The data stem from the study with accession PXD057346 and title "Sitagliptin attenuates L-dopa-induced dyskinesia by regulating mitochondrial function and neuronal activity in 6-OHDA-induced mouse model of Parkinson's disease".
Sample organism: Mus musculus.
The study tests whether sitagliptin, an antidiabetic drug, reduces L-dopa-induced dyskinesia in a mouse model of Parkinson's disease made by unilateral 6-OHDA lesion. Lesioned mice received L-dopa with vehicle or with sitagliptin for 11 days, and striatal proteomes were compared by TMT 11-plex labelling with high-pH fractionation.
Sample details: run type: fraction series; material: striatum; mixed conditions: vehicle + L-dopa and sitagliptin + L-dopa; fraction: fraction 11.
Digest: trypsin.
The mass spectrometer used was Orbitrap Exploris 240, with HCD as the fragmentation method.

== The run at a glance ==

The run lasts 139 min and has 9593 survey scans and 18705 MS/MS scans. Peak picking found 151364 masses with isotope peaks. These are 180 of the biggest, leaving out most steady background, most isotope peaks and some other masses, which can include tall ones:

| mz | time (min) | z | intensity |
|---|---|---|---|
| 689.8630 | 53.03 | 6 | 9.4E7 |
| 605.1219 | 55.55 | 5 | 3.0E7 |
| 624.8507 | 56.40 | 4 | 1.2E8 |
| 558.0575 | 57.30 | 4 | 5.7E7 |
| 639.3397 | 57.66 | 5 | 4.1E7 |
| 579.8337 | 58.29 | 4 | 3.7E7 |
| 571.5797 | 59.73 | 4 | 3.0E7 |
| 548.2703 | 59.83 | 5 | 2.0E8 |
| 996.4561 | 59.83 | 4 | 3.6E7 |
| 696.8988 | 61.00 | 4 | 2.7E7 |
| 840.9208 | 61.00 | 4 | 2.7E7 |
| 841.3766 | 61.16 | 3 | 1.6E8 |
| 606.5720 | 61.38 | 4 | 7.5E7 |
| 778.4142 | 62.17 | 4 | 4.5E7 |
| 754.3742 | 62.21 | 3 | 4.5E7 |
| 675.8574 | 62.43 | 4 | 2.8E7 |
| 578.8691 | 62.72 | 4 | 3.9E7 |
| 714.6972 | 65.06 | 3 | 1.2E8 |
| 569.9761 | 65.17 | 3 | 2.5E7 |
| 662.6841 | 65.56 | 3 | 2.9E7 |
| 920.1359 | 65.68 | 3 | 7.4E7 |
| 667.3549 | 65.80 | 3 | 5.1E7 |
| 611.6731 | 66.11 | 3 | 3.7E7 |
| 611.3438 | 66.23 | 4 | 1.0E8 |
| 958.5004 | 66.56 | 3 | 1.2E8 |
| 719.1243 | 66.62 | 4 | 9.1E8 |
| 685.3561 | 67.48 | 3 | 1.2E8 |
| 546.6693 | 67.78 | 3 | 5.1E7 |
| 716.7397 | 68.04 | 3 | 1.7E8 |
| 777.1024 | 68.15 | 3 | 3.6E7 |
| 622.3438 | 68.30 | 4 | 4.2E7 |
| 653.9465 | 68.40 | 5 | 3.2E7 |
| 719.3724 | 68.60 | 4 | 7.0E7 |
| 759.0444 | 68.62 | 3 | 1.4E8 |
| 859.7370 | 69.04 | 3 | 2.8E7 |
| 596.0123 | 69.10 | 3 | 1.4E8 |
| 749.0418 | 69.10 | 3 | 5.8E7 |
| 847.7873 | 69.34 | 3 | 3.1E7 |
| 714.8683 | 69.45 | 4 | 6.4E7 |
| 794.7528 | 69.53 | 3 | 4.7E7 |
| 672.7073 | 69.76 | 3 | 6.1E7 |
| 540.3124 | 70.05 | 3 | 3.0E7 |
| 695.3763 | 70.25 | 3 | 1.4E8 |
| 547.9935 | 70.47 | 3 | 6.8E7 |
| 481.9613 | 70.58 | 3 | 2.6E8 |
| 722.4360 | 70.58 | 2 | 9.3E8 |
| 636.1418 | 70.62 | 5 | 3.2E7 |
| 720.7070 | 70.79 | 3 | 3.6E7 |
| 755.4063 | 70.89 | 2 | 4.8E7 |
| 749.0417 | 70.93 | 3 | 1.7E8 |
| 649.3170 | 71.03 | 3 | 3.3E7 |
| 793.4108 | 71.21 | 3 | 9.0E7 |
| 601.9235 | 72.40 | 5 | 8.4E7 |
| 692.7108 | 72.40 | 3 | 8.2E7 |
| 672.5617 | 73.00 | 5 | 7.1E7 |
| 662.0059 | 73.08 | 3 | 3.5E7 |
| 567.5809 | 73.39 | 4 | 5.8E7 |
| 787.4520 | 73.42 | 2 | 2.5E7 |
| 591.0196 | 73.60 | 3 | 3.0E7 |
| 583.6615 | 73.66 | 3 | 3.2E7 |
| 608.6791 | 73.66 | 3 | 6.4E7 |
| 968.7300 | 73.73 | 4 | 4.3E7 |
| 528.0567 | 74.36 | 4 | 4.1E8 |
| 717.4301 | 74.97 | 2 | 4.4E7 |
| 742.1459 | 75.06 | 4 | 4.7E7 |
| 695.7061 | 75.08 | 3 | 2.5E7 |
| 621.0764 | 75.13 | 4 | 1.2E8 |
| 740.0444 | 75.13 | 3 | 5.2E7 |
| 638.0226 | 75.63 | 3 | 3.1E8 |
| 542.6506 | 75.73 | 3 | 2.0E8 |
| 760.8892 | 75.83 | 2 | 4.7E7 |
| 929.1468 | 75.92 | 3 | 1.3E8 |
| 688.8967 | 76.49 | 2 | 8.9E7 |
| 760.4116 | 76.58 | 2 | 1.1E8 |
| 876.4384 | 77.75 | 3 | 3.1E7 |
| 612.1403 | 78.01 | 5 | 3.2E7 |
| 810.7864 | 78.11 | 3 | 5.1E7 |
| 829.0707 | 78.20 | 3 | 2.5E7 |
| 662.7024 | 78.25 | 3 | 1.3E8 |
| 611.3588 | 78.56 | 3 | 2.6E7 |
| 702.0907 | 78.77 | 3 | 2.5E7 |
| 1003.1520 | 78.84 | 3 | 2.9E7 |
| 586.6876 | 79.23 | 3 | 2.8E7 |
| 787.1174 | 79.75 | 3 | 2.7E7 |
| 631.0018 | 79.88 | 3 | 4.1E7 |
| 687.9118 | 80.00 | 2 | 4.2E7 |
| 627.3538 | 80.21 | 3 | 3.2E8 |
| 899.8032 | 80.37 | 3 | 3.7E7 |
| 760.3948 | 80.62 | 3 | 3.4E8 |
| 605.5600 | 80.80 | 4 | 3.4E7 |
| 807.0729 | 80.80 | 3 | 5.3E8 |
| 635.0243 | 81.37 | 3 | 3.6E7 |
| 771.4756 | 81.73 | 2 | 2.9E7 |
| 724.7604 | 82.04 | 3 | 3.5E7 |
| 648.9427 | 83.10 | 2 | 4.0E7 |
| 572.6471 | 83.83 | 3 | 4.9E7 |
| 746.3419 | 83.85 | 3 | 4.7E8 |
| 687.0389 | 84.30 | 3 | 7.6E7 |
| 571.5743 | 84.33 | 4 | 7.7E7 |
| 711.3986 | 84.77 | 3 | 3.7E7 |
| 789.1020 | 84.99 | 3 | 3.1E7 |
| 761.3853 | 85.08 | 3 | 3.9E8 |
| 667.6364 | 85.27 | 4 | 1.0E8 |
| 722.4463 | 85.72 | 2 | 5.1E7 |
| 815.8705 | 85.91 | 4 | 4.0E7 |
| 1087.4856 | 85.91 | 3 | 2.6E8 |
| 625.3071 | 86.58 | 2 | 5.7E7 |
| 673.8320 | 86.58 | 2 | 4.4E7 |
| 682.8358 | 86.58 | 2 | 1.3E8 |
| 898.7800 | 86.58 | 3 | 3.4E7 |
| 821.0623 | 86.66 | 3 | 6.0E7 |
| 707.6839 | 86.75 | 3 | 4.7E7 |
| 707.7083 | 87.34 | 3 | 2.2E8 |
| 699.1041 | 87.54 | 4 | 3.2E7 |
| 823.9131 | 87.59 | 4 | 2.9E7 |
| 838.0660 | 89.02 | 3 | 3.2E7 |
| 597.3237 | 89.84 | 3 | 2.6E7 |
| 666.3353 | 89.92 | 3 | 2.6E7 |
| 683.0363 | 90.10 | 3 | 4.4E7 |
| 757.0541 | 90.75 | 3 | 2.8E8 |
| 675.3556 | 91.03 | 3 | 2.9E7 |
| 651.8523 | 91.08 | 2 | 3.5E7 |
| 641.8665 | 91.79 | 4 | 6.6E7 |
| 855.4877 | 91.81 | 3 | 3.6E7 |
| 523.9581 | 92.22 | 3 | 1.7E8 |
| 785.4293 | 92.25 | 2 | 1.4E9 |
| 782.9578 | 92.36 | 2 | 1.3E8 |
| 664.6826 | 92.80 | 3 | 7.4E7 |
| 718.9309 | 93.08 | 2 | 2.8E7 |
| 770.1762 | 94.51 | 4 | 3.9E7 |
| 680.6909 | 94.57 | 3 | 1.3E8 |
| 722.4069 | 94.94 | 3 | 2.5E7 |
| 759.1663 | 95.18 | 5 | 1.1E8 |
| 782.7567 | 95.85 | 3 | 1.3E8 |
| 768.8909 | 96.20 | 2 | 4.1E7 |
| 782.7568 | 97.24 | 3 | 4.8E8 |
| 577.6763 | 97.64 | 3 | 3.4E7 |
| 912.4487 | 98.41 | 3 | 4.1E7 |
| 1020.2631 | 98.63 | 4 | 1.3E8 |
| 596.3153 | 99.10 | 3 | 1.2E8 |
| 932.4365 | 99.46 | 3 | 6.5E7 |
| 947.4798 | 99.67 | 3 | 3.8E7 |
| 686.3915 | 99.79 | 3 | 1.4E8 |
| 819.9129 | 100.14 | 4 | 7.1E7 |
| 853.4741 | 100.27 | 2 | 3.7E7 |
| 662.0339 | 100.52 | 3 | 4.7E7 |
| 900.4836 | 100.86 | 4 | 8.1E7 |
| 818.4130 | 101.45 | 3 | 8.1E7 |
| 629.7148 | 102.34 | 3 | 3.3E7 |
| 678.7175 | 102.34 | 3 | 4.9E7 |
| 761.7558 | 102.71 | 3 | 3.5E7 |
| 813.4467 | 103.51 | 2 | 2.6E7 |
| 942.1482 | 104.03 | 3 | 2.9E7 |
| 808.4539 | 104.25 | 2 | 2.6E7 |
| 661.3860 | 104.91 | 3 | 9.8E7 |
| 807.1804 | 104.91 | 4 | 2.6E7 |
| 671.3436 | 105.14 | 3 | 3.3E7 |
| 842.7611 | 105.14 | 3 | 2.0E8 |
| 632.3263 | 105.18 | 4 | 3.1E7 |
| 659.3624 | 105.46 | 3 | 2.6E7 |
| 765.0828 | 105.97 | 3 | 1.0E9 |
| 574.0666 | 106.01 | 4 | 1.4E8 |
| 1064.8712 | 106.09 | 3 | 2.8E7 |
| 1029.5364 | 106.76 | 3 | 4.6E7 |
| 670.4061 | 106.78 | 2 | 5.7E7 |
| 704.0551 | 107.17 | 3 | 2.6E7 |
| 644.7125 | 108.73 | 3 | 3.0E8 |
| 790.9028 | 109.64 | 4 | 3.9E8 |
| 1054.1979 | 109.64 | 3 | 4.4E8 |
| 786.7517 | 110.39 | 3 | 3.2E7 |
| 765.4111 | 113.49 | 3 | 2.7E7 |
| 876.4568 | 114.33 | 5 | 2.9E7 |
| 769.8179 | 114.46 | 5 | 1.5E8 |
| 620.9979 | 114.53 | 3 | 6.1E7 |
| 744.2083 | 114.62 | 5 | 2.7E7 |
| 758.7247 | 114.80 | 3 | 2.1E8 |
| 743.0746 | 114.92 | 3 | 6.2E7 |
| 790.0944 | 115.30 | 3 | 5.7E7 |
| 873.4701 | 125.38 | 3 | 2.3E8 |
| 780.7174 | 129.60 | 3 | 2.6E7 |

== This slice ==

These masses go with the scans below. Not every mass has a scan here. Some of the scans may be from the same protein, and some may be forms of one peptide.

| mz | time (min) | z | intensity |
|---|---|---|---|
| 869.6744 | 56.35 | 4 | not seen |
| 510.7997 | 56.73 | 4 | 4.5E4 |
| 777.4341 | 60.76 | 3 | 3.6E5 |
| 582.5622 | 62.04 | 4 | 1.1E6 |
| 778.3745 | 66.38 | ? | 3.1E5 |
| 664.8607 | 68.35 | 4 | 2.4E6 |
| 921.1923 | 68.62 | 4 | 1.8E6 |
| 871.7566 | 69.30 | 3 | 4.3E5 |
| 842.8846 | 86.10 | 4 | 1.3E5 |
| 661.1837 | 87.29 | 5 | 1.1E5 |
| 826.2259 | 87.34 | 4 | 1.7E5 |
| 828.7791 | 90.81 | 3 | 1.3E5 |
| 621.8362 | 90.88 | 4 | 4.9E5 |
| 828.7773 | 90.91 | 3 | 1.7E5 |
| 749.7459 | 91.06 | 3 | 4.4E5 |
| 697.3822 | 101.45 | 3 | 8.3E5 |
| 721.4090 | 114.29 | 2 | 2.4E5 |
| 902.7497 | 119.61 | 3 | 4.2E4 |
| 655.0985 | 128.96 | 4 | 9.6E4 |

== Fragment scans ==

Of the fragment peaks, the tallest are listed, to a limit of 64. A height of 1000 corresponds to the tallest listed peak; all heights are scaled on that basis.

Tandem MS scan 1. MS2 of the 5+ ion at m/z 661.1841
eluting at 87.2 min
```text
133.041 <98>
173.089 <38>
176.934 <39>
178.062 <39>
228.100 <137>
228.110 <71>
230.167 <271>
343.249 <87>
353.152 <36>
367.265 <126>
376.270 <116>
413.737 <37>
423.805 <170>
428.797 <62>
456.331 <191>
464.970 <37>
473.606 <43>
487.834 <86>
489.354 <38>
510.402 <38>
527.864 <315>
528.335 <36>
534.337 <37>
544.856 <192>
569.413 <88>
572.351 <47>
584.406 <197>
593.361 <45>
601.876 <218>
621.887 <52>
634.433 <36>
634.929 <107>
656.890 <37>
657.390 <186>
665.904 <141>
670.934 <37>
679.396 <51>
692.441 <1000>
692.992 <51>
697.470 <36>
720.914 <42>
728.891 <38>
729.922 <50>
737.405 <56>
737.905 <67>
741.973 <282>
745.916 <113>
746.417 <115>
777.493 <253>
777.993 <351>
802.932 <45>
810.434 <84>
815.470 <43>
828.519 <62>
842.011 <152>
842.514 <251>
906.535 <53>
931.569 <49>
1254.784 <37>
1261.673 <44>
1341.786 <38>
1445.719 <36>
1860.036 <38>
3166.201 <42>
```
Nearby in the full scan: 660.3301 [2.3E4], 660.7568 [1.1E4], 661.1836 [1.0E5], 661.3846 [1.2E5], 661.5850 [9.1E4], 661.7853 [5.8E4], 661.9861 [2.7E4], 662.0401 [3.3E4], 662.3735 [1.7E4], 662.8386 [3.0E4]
Call: (tmt)-LLIQK(tmt)LTDVAEEC(cam)QNNQLK(tmt)K(tmt)
Conf.: 99%
From: 1-phosphatidylinositol 4,5-bisphosphate phosphodiesterase beta-1 (Plcb1, Q9Z1B3)
Peak assignments:
376.270 y1 +K(tmt)
367.265 y2(2+) +K(tmt)
423.805 y3(2+) +L
487.834 y4(2+) +Q
544.856 y5(2+) +N
601.876 y6(2+) +N
665.904 y7(2+) +Q
745.916 y8(2+) +C(cam)
810.434 y9(2+) +E
343.249 b1 +(tmt)-L
456.331 b2 +L
569.413 b3 +I
697.470 b4 +Q
527.864 b5(2+) +K(tmt)
584.406 b6(2+) +L
634.929 b7(2+) +T
692.441 b8(2+) +D
741.973 b9(2+) +V
777.493 b10(2+) +A
842.011 b11(2+) +E
906.535 b12(2+) +E
593.361 y6-NH3(2+)
657.390 y7-NH3(2+)
737.405 y8-NH3(2+)
133.041 imm. C(cam)
230.167 cleaved tag
737.905 y8-NH3(2+) 13C
746.417 y8(2+) 13C
777.993 b10(2+) 13C
842.514 b11(2+) 13C

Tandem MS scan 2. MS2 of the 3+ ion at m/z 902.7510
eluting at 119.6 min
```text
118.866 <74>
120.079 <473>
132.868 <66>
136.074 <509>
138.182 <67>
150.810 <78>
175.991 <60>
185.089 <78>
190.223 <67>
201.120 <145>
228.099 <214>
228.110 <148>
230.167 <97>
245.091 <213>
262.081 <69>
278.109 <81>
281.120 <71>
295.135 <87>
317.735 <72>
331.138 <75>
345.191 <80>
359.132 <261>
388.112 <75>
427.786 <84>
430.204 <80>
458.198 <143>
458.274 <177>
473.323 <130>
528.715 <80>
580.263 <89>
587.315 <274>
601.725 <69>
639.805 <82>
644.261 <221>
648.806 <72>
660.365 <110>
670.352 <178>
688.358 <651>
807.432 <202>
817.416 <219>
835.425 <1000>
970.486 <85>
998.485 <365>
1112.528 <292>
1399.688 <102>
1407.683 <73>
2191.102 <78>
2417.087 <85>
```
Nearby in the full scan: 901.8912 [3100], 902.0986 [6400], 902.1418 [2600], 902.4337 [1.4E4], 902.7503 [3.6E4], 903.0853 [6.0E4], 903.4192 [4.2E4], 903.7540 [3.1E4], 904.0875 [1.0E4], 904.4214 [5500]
Call: (tmt)-DIETFYNTTVEEM(ox)PM(ox)NVADLI
Conf.: 90%
From: Eukaryotic initiation factor 4A-II (Eif4a2, P10630)
Peak assignments:
345.191 b1 +(tmt)-D
458.274 b2 +I
587.315 b3 +E
688.358 b4 +T
835.425 b5 +F
998.485 b6 +Y
1112.528 b7 +N
670.352 b4-H2O
817.416 b5-H2O
660.365 a4
807.432 a5
970.486 a6
201.120 internal TV
245.091 internal M(ox)P
262.081 internal M(ox)N
278.109 internal YN
359.132 internal PM(ox)N
458.198 internal PM(ox)NV
644.261 internal PM(ox)NVAD
120.079 imm. F
136.074 imm. Y
230.167 cleaved tag

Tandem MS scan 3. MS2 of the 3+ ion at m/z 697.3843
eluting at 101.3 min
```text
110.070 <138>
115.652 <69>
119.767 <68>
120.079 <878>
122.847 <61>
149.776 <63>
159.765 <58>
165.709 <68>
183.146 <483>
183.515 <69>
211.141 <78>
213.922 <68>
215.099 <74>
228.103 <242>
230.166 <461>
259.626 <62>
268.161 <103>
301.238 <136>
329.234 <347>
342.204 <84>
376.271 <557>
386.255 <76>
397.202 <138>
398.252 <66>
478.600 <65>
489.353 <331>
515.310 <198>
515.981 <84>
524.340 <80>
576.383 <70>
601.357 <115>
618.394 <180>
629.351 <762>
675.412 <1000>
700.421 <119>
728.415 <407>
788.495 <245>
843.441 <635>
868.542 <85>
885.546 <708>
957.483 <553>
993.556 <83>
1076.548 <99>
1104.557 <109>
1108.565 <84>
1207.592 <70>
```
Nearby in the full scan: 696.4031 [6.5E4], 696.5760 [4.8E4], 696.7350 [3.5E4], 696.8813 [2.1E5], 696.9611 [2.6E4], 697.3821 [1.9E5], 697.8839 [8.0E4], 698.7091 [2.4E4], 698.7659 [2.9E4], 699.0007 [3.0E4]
Call: (tmt)-VWNVDNFTPIGEIK(tmt)
Conf.: 99%
From: Kinesin-like protein KIF21B (Kif21b, Q9QXL1)
Peak assignments:
376.271 y1 +K(tmt)
489.353 y2 +I
618.394 y3 +E
675.412 y4 +G
788.495 y5 +I
885.546 y6 +P
329.234 b1 +(tmt)-V
515.310 b2 +W
629.351 b3 +N
728.415 b4 +V
843.441 b5 +D
957.483 b6 +N
1104.557 b7 +F
301.238 a1
601.357 a3
700.421 a4
1076.548 a7
183.146 internal PI-CO
211.141 internal PI
215.099 internal VD
268.161 internal PIG
397.202 internal PIGE
120.079 imm. F
230.166 cleaved tag

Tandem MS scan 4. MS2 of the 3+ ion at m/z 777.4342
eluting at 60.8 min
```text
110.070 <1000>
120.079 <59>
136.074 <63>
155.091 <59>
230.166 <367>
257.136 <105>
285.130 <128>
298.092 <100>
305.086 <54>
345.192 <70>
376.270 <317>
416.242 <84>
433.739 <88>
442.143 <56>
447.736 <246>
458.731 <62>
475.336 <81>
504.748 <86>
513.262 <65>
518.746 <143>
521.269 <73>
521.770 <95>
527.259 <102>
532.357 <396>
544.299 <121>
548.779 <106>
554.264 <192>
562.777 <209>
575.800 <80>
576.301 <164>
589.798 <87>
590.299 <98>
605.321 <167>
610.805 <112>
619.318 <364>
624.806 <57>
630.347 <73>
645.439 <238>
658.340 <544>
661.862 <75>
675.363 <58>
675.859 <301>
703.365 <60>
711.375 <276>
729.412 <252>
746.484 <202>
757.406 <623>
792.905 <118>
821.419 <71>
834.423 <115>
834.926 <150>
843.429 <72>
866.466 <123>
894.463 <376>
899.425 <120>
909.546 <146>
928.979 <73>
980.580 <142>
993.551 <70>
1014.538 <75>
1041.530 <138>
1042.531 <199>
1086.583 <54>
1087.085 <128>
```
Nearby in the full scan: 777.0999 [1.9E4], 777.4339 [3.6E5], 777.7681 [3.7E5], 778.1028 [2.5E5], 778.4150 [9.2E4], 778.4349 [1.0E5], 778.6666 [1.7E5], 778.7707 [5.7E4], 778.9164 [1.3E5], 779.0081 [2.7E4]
Call: (tmt)-N(deam)GQTREHALLAYTLGVK(tmt)
Conf.: 99%
From: Elongation factor 1-alpha 1 (Eef1a1, P10126) (or a close relative)
Peak assignments:
376.270 y1 +K(tmt)
475.336 y2 +V
532.357 y3 +G
645.439 y4 +L
746.484 y5 +T
909.546 y6 +Y
980.580 y7 +A
993.551 y16(2+)
345.192 b1 +(tmt)-N(deam)
458.731 b6(2+)
527.259 b7(2+) +H
562.777 b8(2+) +A
619.318 b9(2+) +L
675.859 b10(2+) +L
711.375 b11(2+) +A
792.905 b12(2+) +Y
843.429 b13(2+) +T
899.425 b6-NH3
518.746 b7-NH3(2+)
554.264 b8-NH3(2+)
610.805 b9-NH3(2+)
834.423 b13-H2O(2+)
110.070 imm. H
136.074 imm. Y
230.166 cleaved tag
834.926 b13-H2O(2+) 13C

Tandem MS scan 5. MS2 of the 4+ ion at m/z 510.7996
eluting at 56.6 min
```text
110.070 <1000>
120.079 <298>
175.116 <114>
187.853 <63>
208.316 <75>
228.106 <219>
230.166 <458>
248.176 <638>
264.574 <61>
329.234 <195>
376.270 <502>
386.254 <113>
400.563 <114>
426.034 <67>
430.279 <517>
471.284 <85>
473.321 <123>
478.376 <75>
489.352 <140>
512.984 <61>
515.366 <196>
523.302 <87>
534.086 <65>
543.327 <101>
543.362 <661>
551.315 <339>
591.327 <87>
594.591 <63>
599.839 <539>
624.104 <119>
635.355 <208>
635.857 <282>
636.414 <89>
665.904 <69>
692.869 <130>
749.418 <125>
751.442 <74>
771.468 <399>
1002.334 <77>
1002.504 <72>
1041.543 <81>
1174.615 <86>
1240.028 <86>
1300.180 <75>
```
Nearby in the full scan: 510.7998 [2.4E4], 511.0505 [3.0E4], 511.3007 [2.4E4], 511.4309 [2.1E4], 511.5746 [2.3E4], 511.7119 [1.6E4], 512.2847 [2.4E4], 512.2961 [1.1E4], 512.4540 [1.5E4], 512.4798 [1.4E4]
Call: (tmt)-VTIIDAPGHRDFIK(tmt)
Conf.: 99%
From: Elongation factor 1-alpha 1 (Eef1a1, P10126)
Peak assignments:
376.270 y1 +K(tmt)
489.352 y2 +I
636.414 y3 +F
751.442 y4 +D
551.315 y7(2+) +GHR
599.839 y8(2+) +P
635.355 y9(2+) +A
692.869 y10(2+) +D
329.234 b1 +(tmt)-V
430.279 b2 +T
543.362 b3 +I
771.468 b5 +ID
591.327 y8-NH3(2+)
515.366 a3
110.070 imm. H
120.079 imm. F
230.166 cleaved tag
635.857 y9(2+) 13C

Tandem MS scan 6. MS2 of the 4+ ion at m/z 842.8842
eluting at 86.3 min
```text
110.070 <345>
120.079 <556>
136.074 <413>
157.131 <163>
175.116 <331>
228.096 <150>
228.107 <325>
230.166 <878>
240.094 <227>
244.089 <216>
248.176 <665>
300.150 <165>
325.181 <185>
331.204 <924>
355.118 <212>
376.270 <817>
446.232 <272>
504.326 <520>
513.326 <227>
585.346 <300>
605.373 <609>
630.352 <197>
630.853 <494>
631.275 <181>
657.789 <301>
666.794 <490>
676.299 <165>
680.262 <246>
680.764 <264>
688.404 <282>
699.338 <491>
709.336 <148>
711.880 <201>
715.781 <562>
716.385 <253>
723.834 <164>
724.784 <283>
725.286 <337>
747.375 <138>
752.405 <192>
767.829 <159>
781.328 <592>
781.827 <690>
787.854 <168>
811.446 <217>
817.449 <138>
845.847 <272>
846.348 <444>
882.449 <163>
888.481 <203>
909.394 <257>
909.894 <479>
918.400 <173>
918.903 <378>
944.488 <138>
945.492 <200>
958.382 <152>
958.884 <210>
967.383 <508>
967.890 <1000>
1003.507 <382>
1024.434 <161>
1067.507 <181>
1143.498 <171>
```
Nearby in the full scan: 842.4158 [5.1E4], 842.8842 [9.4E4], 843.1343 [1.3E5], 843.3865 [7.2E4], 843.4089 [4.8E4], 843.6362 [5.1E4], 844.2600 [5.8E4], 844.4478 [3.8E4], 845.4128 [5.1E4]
Call: (tmt)-SEPSS(ph)PDHGSSAIEQDLAALDAEM(ox)TQK(tmt)
Conf.: 55%
Also possible: (tmt)-SEPS(ph)SPDHGSSAIEQDLAALDAEM(ox)TQK(tmt) [35%]
From: 1-phosphatidylinositol 4,5-bisphosphate phosphodiesterase beta-1 (Plcb1, Q9Z1B3)
Peak assignments (first sequence):
376.270 y1 +K(tmt)
504.326 y2 +Q
605.373 y3 +T
752.405 y4 +M(ox)
1067.507 y7 +DAE
724.784 b12(2+)
781.328 b13(2+) +I
845.847 b14(2+) +E
967.383 b16(2+) +QD
688.404 y4-CH4SO
817.449 y5-CH4SO
888.481 y6-CH4SO
1003.507 y7-CH4SO
699.338 b5-H3PO4
680.262 b11-H2O(2+)
715.781 b12-H2O(2+)
918.400 b16-H3PO4(2+)
958.382 b16-H2O(2+)
958.884 b16-NH3(2+)
300.150 internal DLA
110.070 imm. H
230.166 cleaved tag
680.764 b11-H2O(2+) 13C
725.286 b12(2+) 13C
781.827 b13(2+) 13C
846.348 b14(2+) 13C
918.903 b16-H3PO4(2+) 13C
967.890 b16(2+) 13C

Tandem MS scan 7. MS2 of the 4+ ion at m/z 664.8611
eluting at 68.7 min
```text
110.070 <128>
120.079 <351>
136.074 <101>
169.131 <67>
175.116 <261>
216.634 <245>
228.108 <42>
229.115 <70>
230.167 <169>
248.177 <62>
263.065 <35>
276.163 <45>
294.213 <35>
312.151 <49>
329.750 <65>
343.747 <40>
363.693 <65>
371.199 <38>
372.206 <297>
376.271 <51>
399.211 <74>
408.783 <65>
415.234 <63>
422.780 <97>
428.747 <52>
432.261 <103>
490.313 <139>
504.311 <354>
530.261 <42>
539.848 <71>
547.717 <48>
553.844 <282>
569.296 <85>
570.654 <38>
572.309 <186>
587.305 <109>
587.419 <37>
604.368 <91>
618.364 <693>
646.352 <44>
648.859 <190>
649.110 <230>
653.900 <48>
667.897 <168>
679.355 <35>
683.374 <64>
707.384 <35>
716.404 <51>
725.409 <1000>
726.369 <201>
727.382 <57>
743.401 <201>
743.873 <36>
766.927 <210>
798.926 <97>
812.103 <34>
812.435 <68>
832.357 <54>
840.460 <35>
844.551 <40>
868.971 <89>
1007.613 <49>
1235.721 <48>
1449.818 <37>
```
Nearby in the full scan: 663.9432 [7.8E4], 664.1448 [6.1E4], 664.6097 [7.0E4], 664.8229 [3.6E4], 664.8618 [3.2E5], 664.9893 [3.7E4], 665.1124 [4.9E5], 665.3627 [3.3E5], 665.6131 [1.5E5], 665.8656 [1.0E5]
Call: (tmt)-K(tmt)VGTYVEVDM(ox)FGLPVDTRR
Conf.: 99%
From: 1-phosphatidylinositol 4,5-bisphosphate phosphodiesterase beta-1 (Plcb1, Q9Z1B3)
Peak assignments:
175.116 y1 +R
432.261 y3 +TR
216.634 y3(2+)
646.352 y5 +VD
743.401 y6 +P
372.206 y6(2+)
428.747 y7(2+) +L
587.419 b1 +(tmt)-K(tmt)
294.213 b1(2+)
343.747 b2(2+) +V
844.551 b4 +GT
422.780 b4(2+)
1007.613 b5 +Y
504.311 b5(2+)
553.844 b6(2+) +V
1235.721 b7 +E
618.364 b7(2+)
667.897 b8(2+) +V
1449.818 b9 +D
725.409 b9(2+)
798.926 b10(2+) +M(ox)
415.234 y3-NH3
530.261 y4-NH3
363.693 y6-NH3(2+)
716.404 b9-H2O(2+)
648.859 p-CH4SO(4+)
229.115 internal VE
263.065 internal DM(ox)
312.151 internal PVD
569.296 internal PVDTR
120.079 imm. F
136.074 imm. Y
230.167 cleaved tag
649.110 p-CH4SO(4+) 13C

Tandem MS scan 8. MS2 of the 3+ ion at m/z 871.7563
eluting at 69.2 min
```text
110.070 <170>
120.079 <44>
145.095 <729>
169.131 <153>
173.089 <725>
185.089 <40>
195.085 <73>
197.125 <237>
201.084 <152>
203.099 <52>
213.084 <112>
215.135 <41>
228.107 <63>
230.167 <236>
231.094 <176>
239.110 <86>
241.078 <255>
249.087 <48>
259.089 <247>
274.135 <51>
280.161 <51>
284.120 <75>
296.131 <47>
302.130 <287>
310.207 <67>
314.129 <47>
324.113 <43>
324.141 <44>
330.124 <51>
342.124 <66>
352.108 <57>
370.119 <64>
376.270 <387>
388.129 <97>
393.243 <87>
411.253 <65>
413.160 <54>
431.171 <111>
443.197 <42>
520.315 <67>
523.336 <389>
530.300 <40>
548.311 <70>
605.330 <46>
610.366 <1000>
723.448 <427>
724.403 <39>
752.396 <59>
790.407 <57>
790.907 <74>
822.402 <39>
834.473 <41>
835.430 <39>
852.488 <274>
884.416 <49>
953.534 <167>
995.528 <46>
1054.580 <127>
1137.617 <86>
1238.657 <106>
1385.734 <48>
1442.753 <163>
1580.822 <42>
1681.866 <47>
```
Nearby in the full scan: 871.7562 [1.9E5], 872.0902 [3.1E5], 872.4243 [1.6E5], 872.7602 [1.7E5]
Call: TAEEEPVITHGFTM(ox)TTEISFK(tmt)
Conf.: 98%
From: 1-phosphatidylinositol 4,5-bisphosphate phosphodiesterase beta-1 (Plcb1, Q9Z1B3)
Peak assignments:
376.270 y1 +K(tmt)
523.336 y2 +F
610.366 y3 +S
723.448 y4 +I
852.488 y5 +E
953.534 y6 +T
1054.580 y7 +T
822.402 y12(2+)
173.089 b2 +TA
302.130 b3 +E
431.171 b4 +E
834.473 y5-H2O
1137.617 y8-CH4SO
1238.657 y9-CH4SO
1385.734 y10-CH4SO
1442.753 y11-CH4SO
790.407 y12-CH4SO(2+)
284.120 b3-H2O
413.160 b4-H2O
145.095 a2
274.135 a3
169.131 internal PV-CO
185.089 internal TT-H2O
195.085 internal HG
197.125 internal PV
201.084 internal AE
203.099 internal TT
213.084 internal TE-H2O
215.135 internal IT
231.094 internal TE
239.110 internal TH
241.078 internal EE-H2O
249.087 internal TM(ox)
259.089 internal EE
296.131 internal THG
310.207 internal PVI
330.124 internal AEE
370.119 internal EEE-H2O
388.129 internal EEE
411.253 internal PVIT
443.197 internal THGF
548.311 internal PVITH
605.330 internal PVITHG
110.070 imm. H
120.079 imm. F
230.167 cleaved tag
790.907 y12-CH4SO(2+) 13C

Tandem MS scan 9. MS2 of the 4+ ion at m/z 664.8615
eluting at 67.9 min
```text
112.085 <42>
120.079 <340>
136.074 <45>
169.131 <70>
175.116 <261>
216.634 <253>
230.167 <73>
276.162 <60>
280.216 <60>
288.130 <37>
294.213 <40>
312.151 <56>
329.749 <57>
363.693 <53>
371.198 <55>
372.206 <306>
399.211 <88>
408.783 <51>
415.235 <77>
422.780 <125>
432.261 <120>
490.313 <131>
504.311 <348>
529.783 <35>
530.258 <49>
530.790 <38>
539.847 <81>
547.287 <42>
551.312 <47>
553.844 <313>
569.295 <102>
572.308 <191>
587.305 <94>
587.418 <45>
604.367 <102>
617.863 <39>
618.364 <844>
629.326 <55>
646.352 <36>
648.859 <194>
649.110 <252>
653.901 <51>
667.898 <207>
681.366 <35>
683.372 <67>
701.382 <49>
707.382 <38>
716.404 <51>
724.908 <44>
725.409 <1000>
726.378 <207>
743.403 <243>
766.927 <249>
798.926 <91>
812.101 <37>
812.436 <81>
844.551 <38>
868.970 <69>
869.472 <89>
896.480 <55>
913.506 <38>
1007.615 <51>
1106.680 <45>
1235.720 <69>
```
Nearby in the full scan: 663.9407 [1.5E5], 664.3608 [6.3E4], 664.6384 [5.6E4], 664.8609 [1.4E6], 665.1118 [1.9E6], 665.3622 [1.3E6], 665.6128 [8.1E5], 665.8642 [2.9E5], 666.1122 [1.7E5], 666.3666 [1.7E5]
Same precursor as scan 7. Shared peaks include that scan's b9(2+), b10(2+), y1, y3, y3(2+), y5, y6 and y6(2+).
Call: (tmt)-K(tmt)VGTYVEVDM(ox)FGLPVDTRR
Conf.: 99%
From: 1-phosphatidylinositol 4,5-bisphosphate phosphodiesterase beta-1 (Plcb1, Q9Z1B3)
Peak assignments:
175.116 y1 +R
432.261 y3 +TR
216.634 y3(2+)
547.287 y4 +D
646.352 y5 +V
743.403 y6 +P
372.206 y6(2+)
913.506 y8 +GL
530.790 y9(2+) +F
587.418 b1 +(tmt)-K(tmt)
294.213 b1(2+)
844.551 b4 +VGT
422.780 b4(2+)
1007.615 b5 +Y
504.311 b5(2+)
1106.680 b6 +V
553.844 b6(2+)
1235.720 b7 +E
618.364 b7(2+)
667.898 b8(2+) +V
725.409 b9(2+) +D
798.926 b10(2+) +M(ox)
415.235 y3-NH3
530.258 y4-NH3
629.326 y5-NH3
726.378 y6-NH3
363.693 y6-NH3(2+)
896.480 y8-NH3
716.404 b9-H2O(2+)
648.859 p-CH4SO(4+)
312.151 internal PVD
569.295 internal PVDTR
112.085 imm. R-NH3
120.079 imm. F
136.074 imm. Y
230.167 cleaved tag
649.110 p-CH4SO(4+) 13C

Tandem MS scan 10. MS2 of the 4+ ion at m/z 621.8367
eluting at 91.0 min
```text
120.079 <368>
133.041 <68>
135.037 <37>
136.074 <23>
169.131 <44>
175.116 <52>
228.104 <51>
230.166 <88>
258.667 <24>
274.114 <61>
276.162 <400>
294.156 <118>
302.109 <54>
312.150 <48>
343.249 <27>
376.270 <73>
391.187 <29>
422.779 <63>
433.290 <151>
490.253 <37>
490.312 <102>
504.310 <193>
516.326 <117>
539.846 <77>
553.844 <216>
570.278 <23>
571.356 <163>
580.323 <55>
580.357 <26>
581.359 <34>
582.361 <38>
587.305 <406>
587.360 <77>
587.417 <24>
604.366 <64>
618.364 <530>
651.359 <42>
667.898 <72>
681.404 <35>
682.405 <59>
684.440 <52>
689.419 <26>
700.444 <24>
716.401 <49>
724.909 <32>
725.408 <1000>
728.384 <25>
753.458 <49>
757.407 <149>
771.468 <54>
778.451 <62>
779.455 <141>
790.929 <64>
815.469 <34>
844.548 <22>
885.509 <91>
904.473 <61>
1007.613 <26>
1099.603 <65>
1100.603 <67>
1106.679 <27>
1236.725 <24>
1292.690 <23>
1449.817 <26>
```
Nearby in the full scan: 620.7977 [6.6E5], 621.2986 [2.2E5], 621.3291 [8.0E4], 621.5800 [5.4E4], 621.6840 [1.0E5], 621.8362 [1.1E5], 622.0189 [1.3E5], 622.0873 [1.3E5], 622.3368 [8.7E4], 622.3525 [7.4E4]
Against scan 7, the neutral mass is about 172.10 Da lighter. Recurring here: scan 7's b5, b5(2+), b6(2+), b7(2+), b8(2+), b9, b9(2+) and y1.
Call: (tmt)-K(tmt)VGTYVEVDMFGLPVDTR
Conf.: 99%
From: 1-phosphatidylinositol 4,5-bisphosphate phosphodiesterase beta-1 (Plcb1, Q9Z1B3)
Peak assignments:
175.116 y1 +R
276.162 y2 +T
391.187 y3 +D
490.253 y4 +V
587.305 y5 +P
294.156 y5(2+)
757.407 y7 +GL
904.473 y8 +F
587.417 b1 +(tmt)-K(tmt)
844.548 b4 +VGT
422.779 b4(2+)
1007.613 b5 +Y
504.310 b5(2+)
1106.679 b6 +V
553.844 b6(2+)
618.364 b7(2+) +E
667.898 b8(2+) +V
1449.817 b9 +D
725.408 b9(2+)
790.929 b10(2+) +M
570.278 y5-NH3
716.401 b9-H2O(2+)
312.150 internal PVD
120.079 imm. F
136.074 imm. Y
230.166 cleaved tag

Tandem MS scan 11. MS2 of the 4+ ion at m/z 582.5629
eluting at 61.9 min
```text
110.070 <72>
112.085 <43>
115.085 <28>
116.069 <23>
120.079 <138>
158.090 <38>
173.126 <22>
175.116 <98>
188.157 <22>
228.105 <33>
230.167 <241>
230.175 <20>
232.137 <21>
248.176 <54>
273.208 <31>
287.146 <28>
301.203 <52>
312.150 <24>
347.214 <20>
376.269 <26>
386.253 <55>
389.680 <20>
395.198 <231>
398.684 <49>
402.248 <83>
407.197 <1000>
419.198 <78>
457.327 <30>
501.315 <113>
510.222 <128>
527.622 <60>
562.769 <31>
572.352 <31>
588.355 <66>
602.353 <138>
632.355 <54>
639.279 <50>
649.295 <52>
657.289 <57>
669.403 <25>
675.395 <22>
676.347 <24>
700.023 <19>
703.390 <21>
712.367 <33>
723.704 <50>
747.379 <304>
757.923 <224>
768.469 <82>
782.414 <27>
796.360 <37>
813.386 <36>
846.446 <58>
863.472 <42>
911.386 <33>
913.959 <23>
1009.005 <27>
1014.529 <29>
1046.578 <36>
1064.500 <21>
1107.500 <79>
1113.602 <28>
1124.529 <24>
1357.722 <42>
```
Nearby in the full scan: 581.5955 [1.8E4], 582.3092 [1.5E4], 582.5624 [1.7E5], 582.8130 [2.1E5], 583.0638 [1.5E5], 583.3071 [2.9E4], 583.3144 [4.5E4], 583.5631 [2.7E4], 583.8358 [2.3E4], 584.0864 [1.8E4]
Call: (tmt)-ATVMDVK(tmt)PVDFRDYGR
Conf.: 99%
From: Replication protein A 70 kDa DNA-binding subunit (Rpa1, Q8VEE4)
Peak assignments:
175.116 y1 +R
232.137 y2 +G
395.198 y3 +Y
510.222 y4 +D
813.386 y6 +FR
407.197 y6(2+)
1124.529 y9 +PVD
562.769 y9(2+)
527.622 y11(3+) +VK(tmt)
913.959 y13(2+) +MD
676.347 y15(3+) +TV
301.203 b1 +(tmt)-A
402.248 b2 +T
501.315 b3 +V
632.355 b4 +M
747.379 b5 +D
846.446 b6 +V
602.353 b7(2+) +K(tmt)
757.923 b10(2+) +PVD
158.090 y1-NH3
649.295 y5-NH3
796.360 y6-NH3
398.684 y6-NH3(2+)
911.386 y7-NH3
1107.500 y9-NH3
782.414 y11-NH3(2+)
273.208 a1
312.150 internal PVD
419.198 internal DFR
457.327 internal VK(tmt)
572.352 internal DVK(tmt)
669.403 internal DVK(tmt)P
703.390 internal MDVK(tmt)
112.085 imm. R-NH3
120.079 imm. F
230.167 cleaved tag

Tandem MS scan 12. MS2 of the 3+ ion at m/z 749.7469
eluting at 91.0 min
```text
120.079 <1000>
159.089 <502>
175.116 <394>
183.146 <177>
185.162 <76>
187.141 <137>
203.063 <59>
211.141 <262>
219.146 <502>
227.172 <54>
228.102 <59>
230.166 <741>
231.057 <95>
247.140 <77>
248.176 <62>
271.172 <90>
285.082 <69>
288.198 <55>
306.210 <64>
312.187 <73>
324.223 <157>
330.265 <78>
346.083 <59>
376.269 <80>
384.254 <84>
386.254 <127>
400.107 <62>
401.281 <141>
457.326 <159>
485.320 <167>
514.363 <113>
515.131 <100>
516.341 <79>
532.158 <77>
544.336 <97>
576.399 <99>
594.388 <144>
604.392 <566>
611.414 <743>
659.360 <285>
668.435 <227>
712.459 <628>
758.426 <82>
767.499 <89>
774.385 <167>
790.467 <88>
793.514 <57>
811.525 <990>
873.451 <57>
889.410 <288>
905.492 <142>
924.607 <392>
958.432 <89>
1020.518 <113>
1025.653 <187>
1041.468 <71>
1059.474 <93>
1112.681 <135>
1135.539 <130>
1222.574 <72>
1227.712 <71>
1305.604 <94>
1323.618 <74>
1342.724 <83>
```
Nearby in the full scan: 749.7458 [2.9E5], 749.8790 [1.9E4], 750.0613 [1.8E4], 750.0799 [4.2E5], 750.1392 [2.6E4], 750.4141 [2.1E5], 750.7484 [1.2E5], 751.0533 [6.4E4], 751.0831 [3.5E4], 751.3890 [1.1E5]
Call: FVK(tmt)WDDDSTIVTPIILR
Conf.: 99%
From: 1-phosphatidylinositol 4,5-bisphosphate phosphodiesterase beta-1 (Plcb1, Q9Z1B3)
Peak assignments:
175.116 y1 +R
288.198 y2 +L
401.281 y3 +I
514.363 y4 +I
611.414 y5 +P
306.210 y5(2+)
712.459 y6 +T
811.525 y7 +V
924.607 y8 +I
1025.653 y9 +T
1112.681 y10 +S
1227.712 y11 +D
1342.724 y12 +D
247.140 b2 +FV
604.392 b3 +K(tmt)
790.467 b4 +W
905.492 b5 +D
1020.518 b6 +D
1135.539 b7 +D
1222.574 b8 +S
1323.618 b9 +T
271.172 y2-NH3
384.254 y3-NH3
594.388 y5-NH3
793.514 y7-H2O
1305.604 b9-H2O
219.146 a2
576.399 a3
183.146 internal PI-CO
203.063 internal DS
211.141 internal PI
227.172 internal II
231.057 internal DD
312.187 internal TPI
324.223 internal PII
346.083 internal DDD
457.326 internal VK(tmt)
516.341 internal K(tmt)W-CO
532.158 internal WDDD
544.336 internal K(tmt)W
659.360 internal K(tmt)WD
758.426 internal VK(tmt)WD
774.385 internal K(tmt)WDD
120.079 imm. F
159.089 imm. W
230.166 cleaved tag

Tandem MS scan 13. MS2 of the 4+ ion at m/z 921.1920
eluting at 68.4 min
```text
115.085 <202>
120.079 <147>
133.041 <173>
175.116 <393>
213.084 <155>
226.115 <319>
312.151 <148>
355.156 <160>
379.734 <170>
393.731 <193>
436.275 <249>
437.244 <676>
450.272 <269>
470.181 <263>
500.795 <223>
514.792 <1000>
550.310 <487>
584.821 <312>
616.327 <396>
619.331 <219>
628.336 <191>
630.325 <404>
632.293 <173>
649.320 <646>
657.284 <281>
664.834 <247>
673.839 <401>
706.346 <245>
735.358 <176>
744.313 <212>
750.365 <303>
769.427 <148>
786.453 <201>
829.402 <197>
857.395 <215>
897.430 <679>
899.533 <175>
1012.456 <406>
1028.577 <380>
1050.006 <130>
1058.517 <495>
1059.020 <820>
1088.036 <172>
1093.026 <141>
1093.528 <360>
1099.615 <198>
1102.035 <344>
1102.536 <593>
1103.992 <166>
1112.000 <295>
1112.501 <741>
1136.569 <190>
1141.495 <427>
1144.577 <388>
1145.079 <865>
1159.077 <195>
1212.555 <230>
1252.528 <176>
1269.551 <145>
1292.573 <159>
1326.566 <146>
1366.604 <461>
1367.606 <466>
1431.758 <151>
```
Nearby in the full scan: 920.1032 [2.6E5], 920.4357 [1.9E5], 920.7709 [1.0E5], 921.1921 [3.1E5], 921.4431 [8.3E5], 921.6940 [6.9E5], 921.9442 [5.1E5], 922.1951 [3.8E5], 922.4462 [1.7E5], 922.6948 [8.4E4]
Call: (tmt)-RVETALEAC(cam)SLPSSRNDSIPQEDFTPDVYR
Conf.: 99%
From: 1-phosphatidylinositol 4,5-bisphosphate phosphodiesterase beta-1 (Plcb1, Q9Z1B3)
Peak assignments:
175.116 y1 +R
437.244 y3 +VY
649.320 y5 +PD
750.365 y6 +T
897.430 y7 +F
1012.456 y8 +D
1141.495 y9 +E
1269.551 y10 +Q
1366.604 y11 +P
1112.000 y19(2+)
786.453 b5
393.731 b5(2+)
899.533 b6 +L
450.272 b6(2+)
1028.577 b7 +E
514.792 b7(2+)
1099.615 b8 +A
550.310 b8(2+)
630.325 b9(2+) +C(cam)
673.839 b10(2+) +S
1058.517 b17(2+)
1102.035 b18(2+) +S
632.293 y5-NH3
1252.528 y10-NH3
769.427 b5-NH3
664.834 b10-H2O(2+)
1050.006 b17-NH3(2+)
1093.026 b18-H2O(2+)
1093.528 b18-NH3(2+)
213.084 internal PD
226.115 internal PQ
312.151 internal PDV
355.156 internal PQE
470.181 internal PQED
657.284 internal PSSRND
120.079 imm. F
133.041 imm. C(cam)
1059.020 b17(2+) 13C
1102.536 b18(2+) 13C
1112.501 y19(2+) 13C
1367.606 y11 13C

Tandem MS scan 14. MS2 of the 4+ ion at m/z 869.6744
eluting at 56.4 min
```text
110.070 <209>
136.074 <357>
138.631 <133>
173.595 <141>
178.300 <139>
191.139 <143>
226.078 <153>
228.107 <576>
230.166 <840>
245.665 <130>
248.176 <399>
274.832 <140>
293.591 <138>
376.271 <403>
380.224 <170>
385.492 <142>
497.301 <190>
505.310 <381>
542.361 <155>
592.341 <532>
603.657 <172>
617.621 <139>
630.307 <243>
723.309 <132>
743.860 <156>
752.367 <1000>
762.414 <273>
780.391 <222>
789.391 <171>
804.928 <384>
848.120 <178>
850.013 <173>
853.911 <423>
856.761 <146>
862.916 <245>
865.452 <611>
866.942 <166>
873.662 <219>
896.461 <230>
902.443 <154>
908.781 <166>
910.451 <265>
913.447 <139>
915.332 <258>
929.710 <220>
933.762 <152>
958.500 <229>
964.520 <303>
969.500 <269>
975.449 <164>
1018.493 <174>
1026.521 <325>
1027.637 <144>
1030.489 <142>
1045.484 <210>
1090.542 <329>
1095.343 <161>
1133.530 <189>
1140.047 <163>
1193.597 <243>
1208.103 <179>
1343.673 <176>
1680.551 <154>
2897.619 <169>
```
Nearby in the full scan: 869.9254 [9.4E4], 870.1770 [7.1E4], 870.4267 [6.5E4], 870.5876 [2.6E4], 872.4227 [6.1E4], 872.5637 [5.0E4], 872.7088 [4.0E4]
Call: (tmt)-RRPVSVS(ph)PSSSQEISENQYAVIC(cam)SEK(tmt)
Conf.: 75%
Also possible: (tmt)-RRPVS(ph)VSPSSSQEISENQYAVIC(cam)SEK(tmt) [10%]
From: Syntaxin-binding protein 5 (Stxbp5, Q8K400)
Peak assignments (first sequence):
376.271 y1 +K(tmt)
505.310 y2 +E
592.341 y3 +S
752.367 y4 +C(cam)
865.452 y5 +I
964.520 y6 +V
542.361 b2 +(tmt)-RR
789.391 b12(2+)
853.911 b13(2+) +E
910.451 b14(2+) +I
1018.493 b16(2+) +SE
908.781 b22(3+)
497.301 b7-H3PO4(2+)
780.391 b12-H2O(2+)
804.928 b13-H3PO4(2+)
969.500 b16-H3PO4(2+)
1026.521 b17-H3PO4(2+)
1090.542 b18-H3PO4(2+)
136.074 imm. Y
230.166 cleaved tag

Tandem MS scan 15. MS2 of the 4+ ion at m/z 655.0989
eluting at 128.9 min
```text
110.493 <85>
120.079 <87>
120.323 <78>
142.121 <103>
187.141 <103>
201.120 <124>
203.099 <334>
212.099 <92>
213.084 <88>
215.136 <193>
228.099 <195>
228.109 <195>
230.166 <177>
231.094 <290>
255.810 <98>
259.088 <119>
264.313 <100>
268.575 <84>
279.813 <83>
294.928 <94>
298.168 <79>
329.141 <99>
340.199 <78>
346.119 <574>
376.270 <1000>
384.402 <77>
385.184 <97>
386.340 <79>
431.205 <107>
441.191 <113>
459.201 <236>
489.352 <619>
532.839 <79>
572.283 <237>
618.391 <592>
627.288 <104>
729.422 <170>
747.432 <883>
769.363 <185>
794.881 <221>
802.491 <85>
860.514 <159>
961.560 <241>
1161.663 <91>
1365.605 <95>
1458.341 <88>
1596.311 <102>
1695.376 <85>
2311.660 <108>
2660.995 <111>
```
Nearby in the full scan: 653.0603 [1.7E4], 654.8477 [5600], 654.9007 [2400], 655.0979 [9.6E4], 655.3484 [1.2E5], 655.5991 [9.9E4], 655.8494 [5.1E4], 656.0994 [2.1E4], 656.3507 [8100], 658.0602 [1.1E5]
Call: TEDLIQSVLTEVEAQTIEELK(tmt)
Conf.: 99%
From: 1-phosphatidylinositol 4,5-bisphosphate phosphodiesterase beta-1 (Plcb1, Q9Z1B3)
Peak assignments:
376.270 y1 +K(tmt)
489.352 y2 +L
618.391 y3 +E
747.432 y4 +E
860.514 y5 +I
961.560 y6 +T
231.094 b2 +TE
346.119 b3 +D
459.201 b4 +L
572.283 b5 +I
729.422 y4-H2O
213.084 b2-H2O
441.191 b4-H2O
769.363 b7-H2O
203.099 a2
431.205 a4
187.141 internal LT-CO
215.136 internal LT
259.088 internal EE
329.141 internal EAQ
230.166 cleaved tag

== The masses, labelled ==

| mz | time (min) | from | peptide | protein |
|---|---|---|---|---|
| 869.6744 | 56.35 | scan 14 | (tmt)-RRPVSVS(ph)PSSSQEISENQYAVIC(cam)SEK(tmt) (site uncertain) | Stxbp5 |
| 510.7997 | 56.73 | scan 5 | (tmt)-VTIIDAPGHRDFIK(tmt) | Eef1a1 |
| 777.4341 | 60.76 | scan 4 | (tmt)-N(deam)GQTREHALLAYTLGVK(tmt) | Eef1a1 (or a close relative) |
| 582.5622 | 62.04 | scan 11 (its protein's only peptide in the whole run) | (tmt)-ATVMDVK(tmt)PVDFRDYGR | Rpa1 (rests on one peptide) |
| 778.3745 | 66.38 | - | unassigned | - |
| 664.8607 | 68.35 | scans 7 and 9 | (tmt)-K(tmt)VGTYVEVDM(ox)FGLPVDTRR | Plcb1 |
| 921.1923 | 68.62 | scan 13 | (tmt)-RVETALEAC(cam)SLPSSRNDSIPQEDFTPDVYR | Plcb1 |
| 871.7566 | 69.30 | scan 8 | TAEEEPVITHGFTM(ox)TTEISFK(tmt) | Plcb1 |
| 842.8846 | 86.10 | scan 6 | (tmt)-SEPSS(ph)PDHGSSAIEQDLAALDAEM(ox)TQK(tmt) (site uncertain) | Plcb1 |
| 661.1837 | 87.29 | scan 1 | (tmt)-LLIQK(tmt)LTDVAEEC(cam)QNNQLK(tmt)K(tmt) | Plcb1 |
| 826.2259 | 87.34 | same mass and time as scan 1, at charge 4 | (tmt)-LLIQK(tmt)LTDVAEEC(cam)QNNQLK(tmt)K(tmt) | Plcb1 |
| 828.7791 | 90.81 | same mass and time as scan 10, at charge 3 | (tmt)-K(tmt)VGTYVEVDMFGLPVDTR | Plcb1 |
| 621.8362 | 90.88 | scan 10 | (tmt)-K(tmt)VGTYVEVDMFGLPVDTR | Plcb1 |
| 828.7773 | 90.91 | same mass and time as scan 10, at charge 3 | (tmt)-K(tmt)VGTYVEVDMFGLPVDTR | Plcb1 |
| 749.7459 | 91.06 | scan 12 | FVK(tmt)WDDDSTIVTPIILR | Plcb1 |
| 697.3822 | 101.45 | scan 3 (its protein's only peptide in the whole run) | (tmt)-VWNVDNFTPIGEIK(tmt) | Kif21b (rests on one peptide) |
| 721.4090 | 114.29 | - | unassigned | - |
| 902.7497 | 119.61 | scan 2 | (tmt)-DIETFYNTTVEEM(ox)PM(ox)NVADLI | Eif4a2 |
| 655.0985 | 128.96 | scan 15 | TEDLIQSVLTEVEAQTIEELK(tmt) | Plcb1 |

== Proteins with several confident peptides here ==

- Scans 1, 6, 7, 8, 9, 10, 12, 13 and 15: 8 peptides of 1-phosphatidylinositol 4,5-bisphosphate phosphodiesterase beta-1 (Plcb1, Q9Z1B3). These scans cover residues 28-44, 184-213, 369-389, 692-710, 894-914, 978-1004 and 1037-1056 of its 1216 residues.
- Scans 4 and 5: 2 peptides of Elongation factor 1-alpha 1 (Eef1a1, P10126). These scans cover residues 87-100 and 130-146 of its 462 residues. 1 of the peptides could also come from a close relative.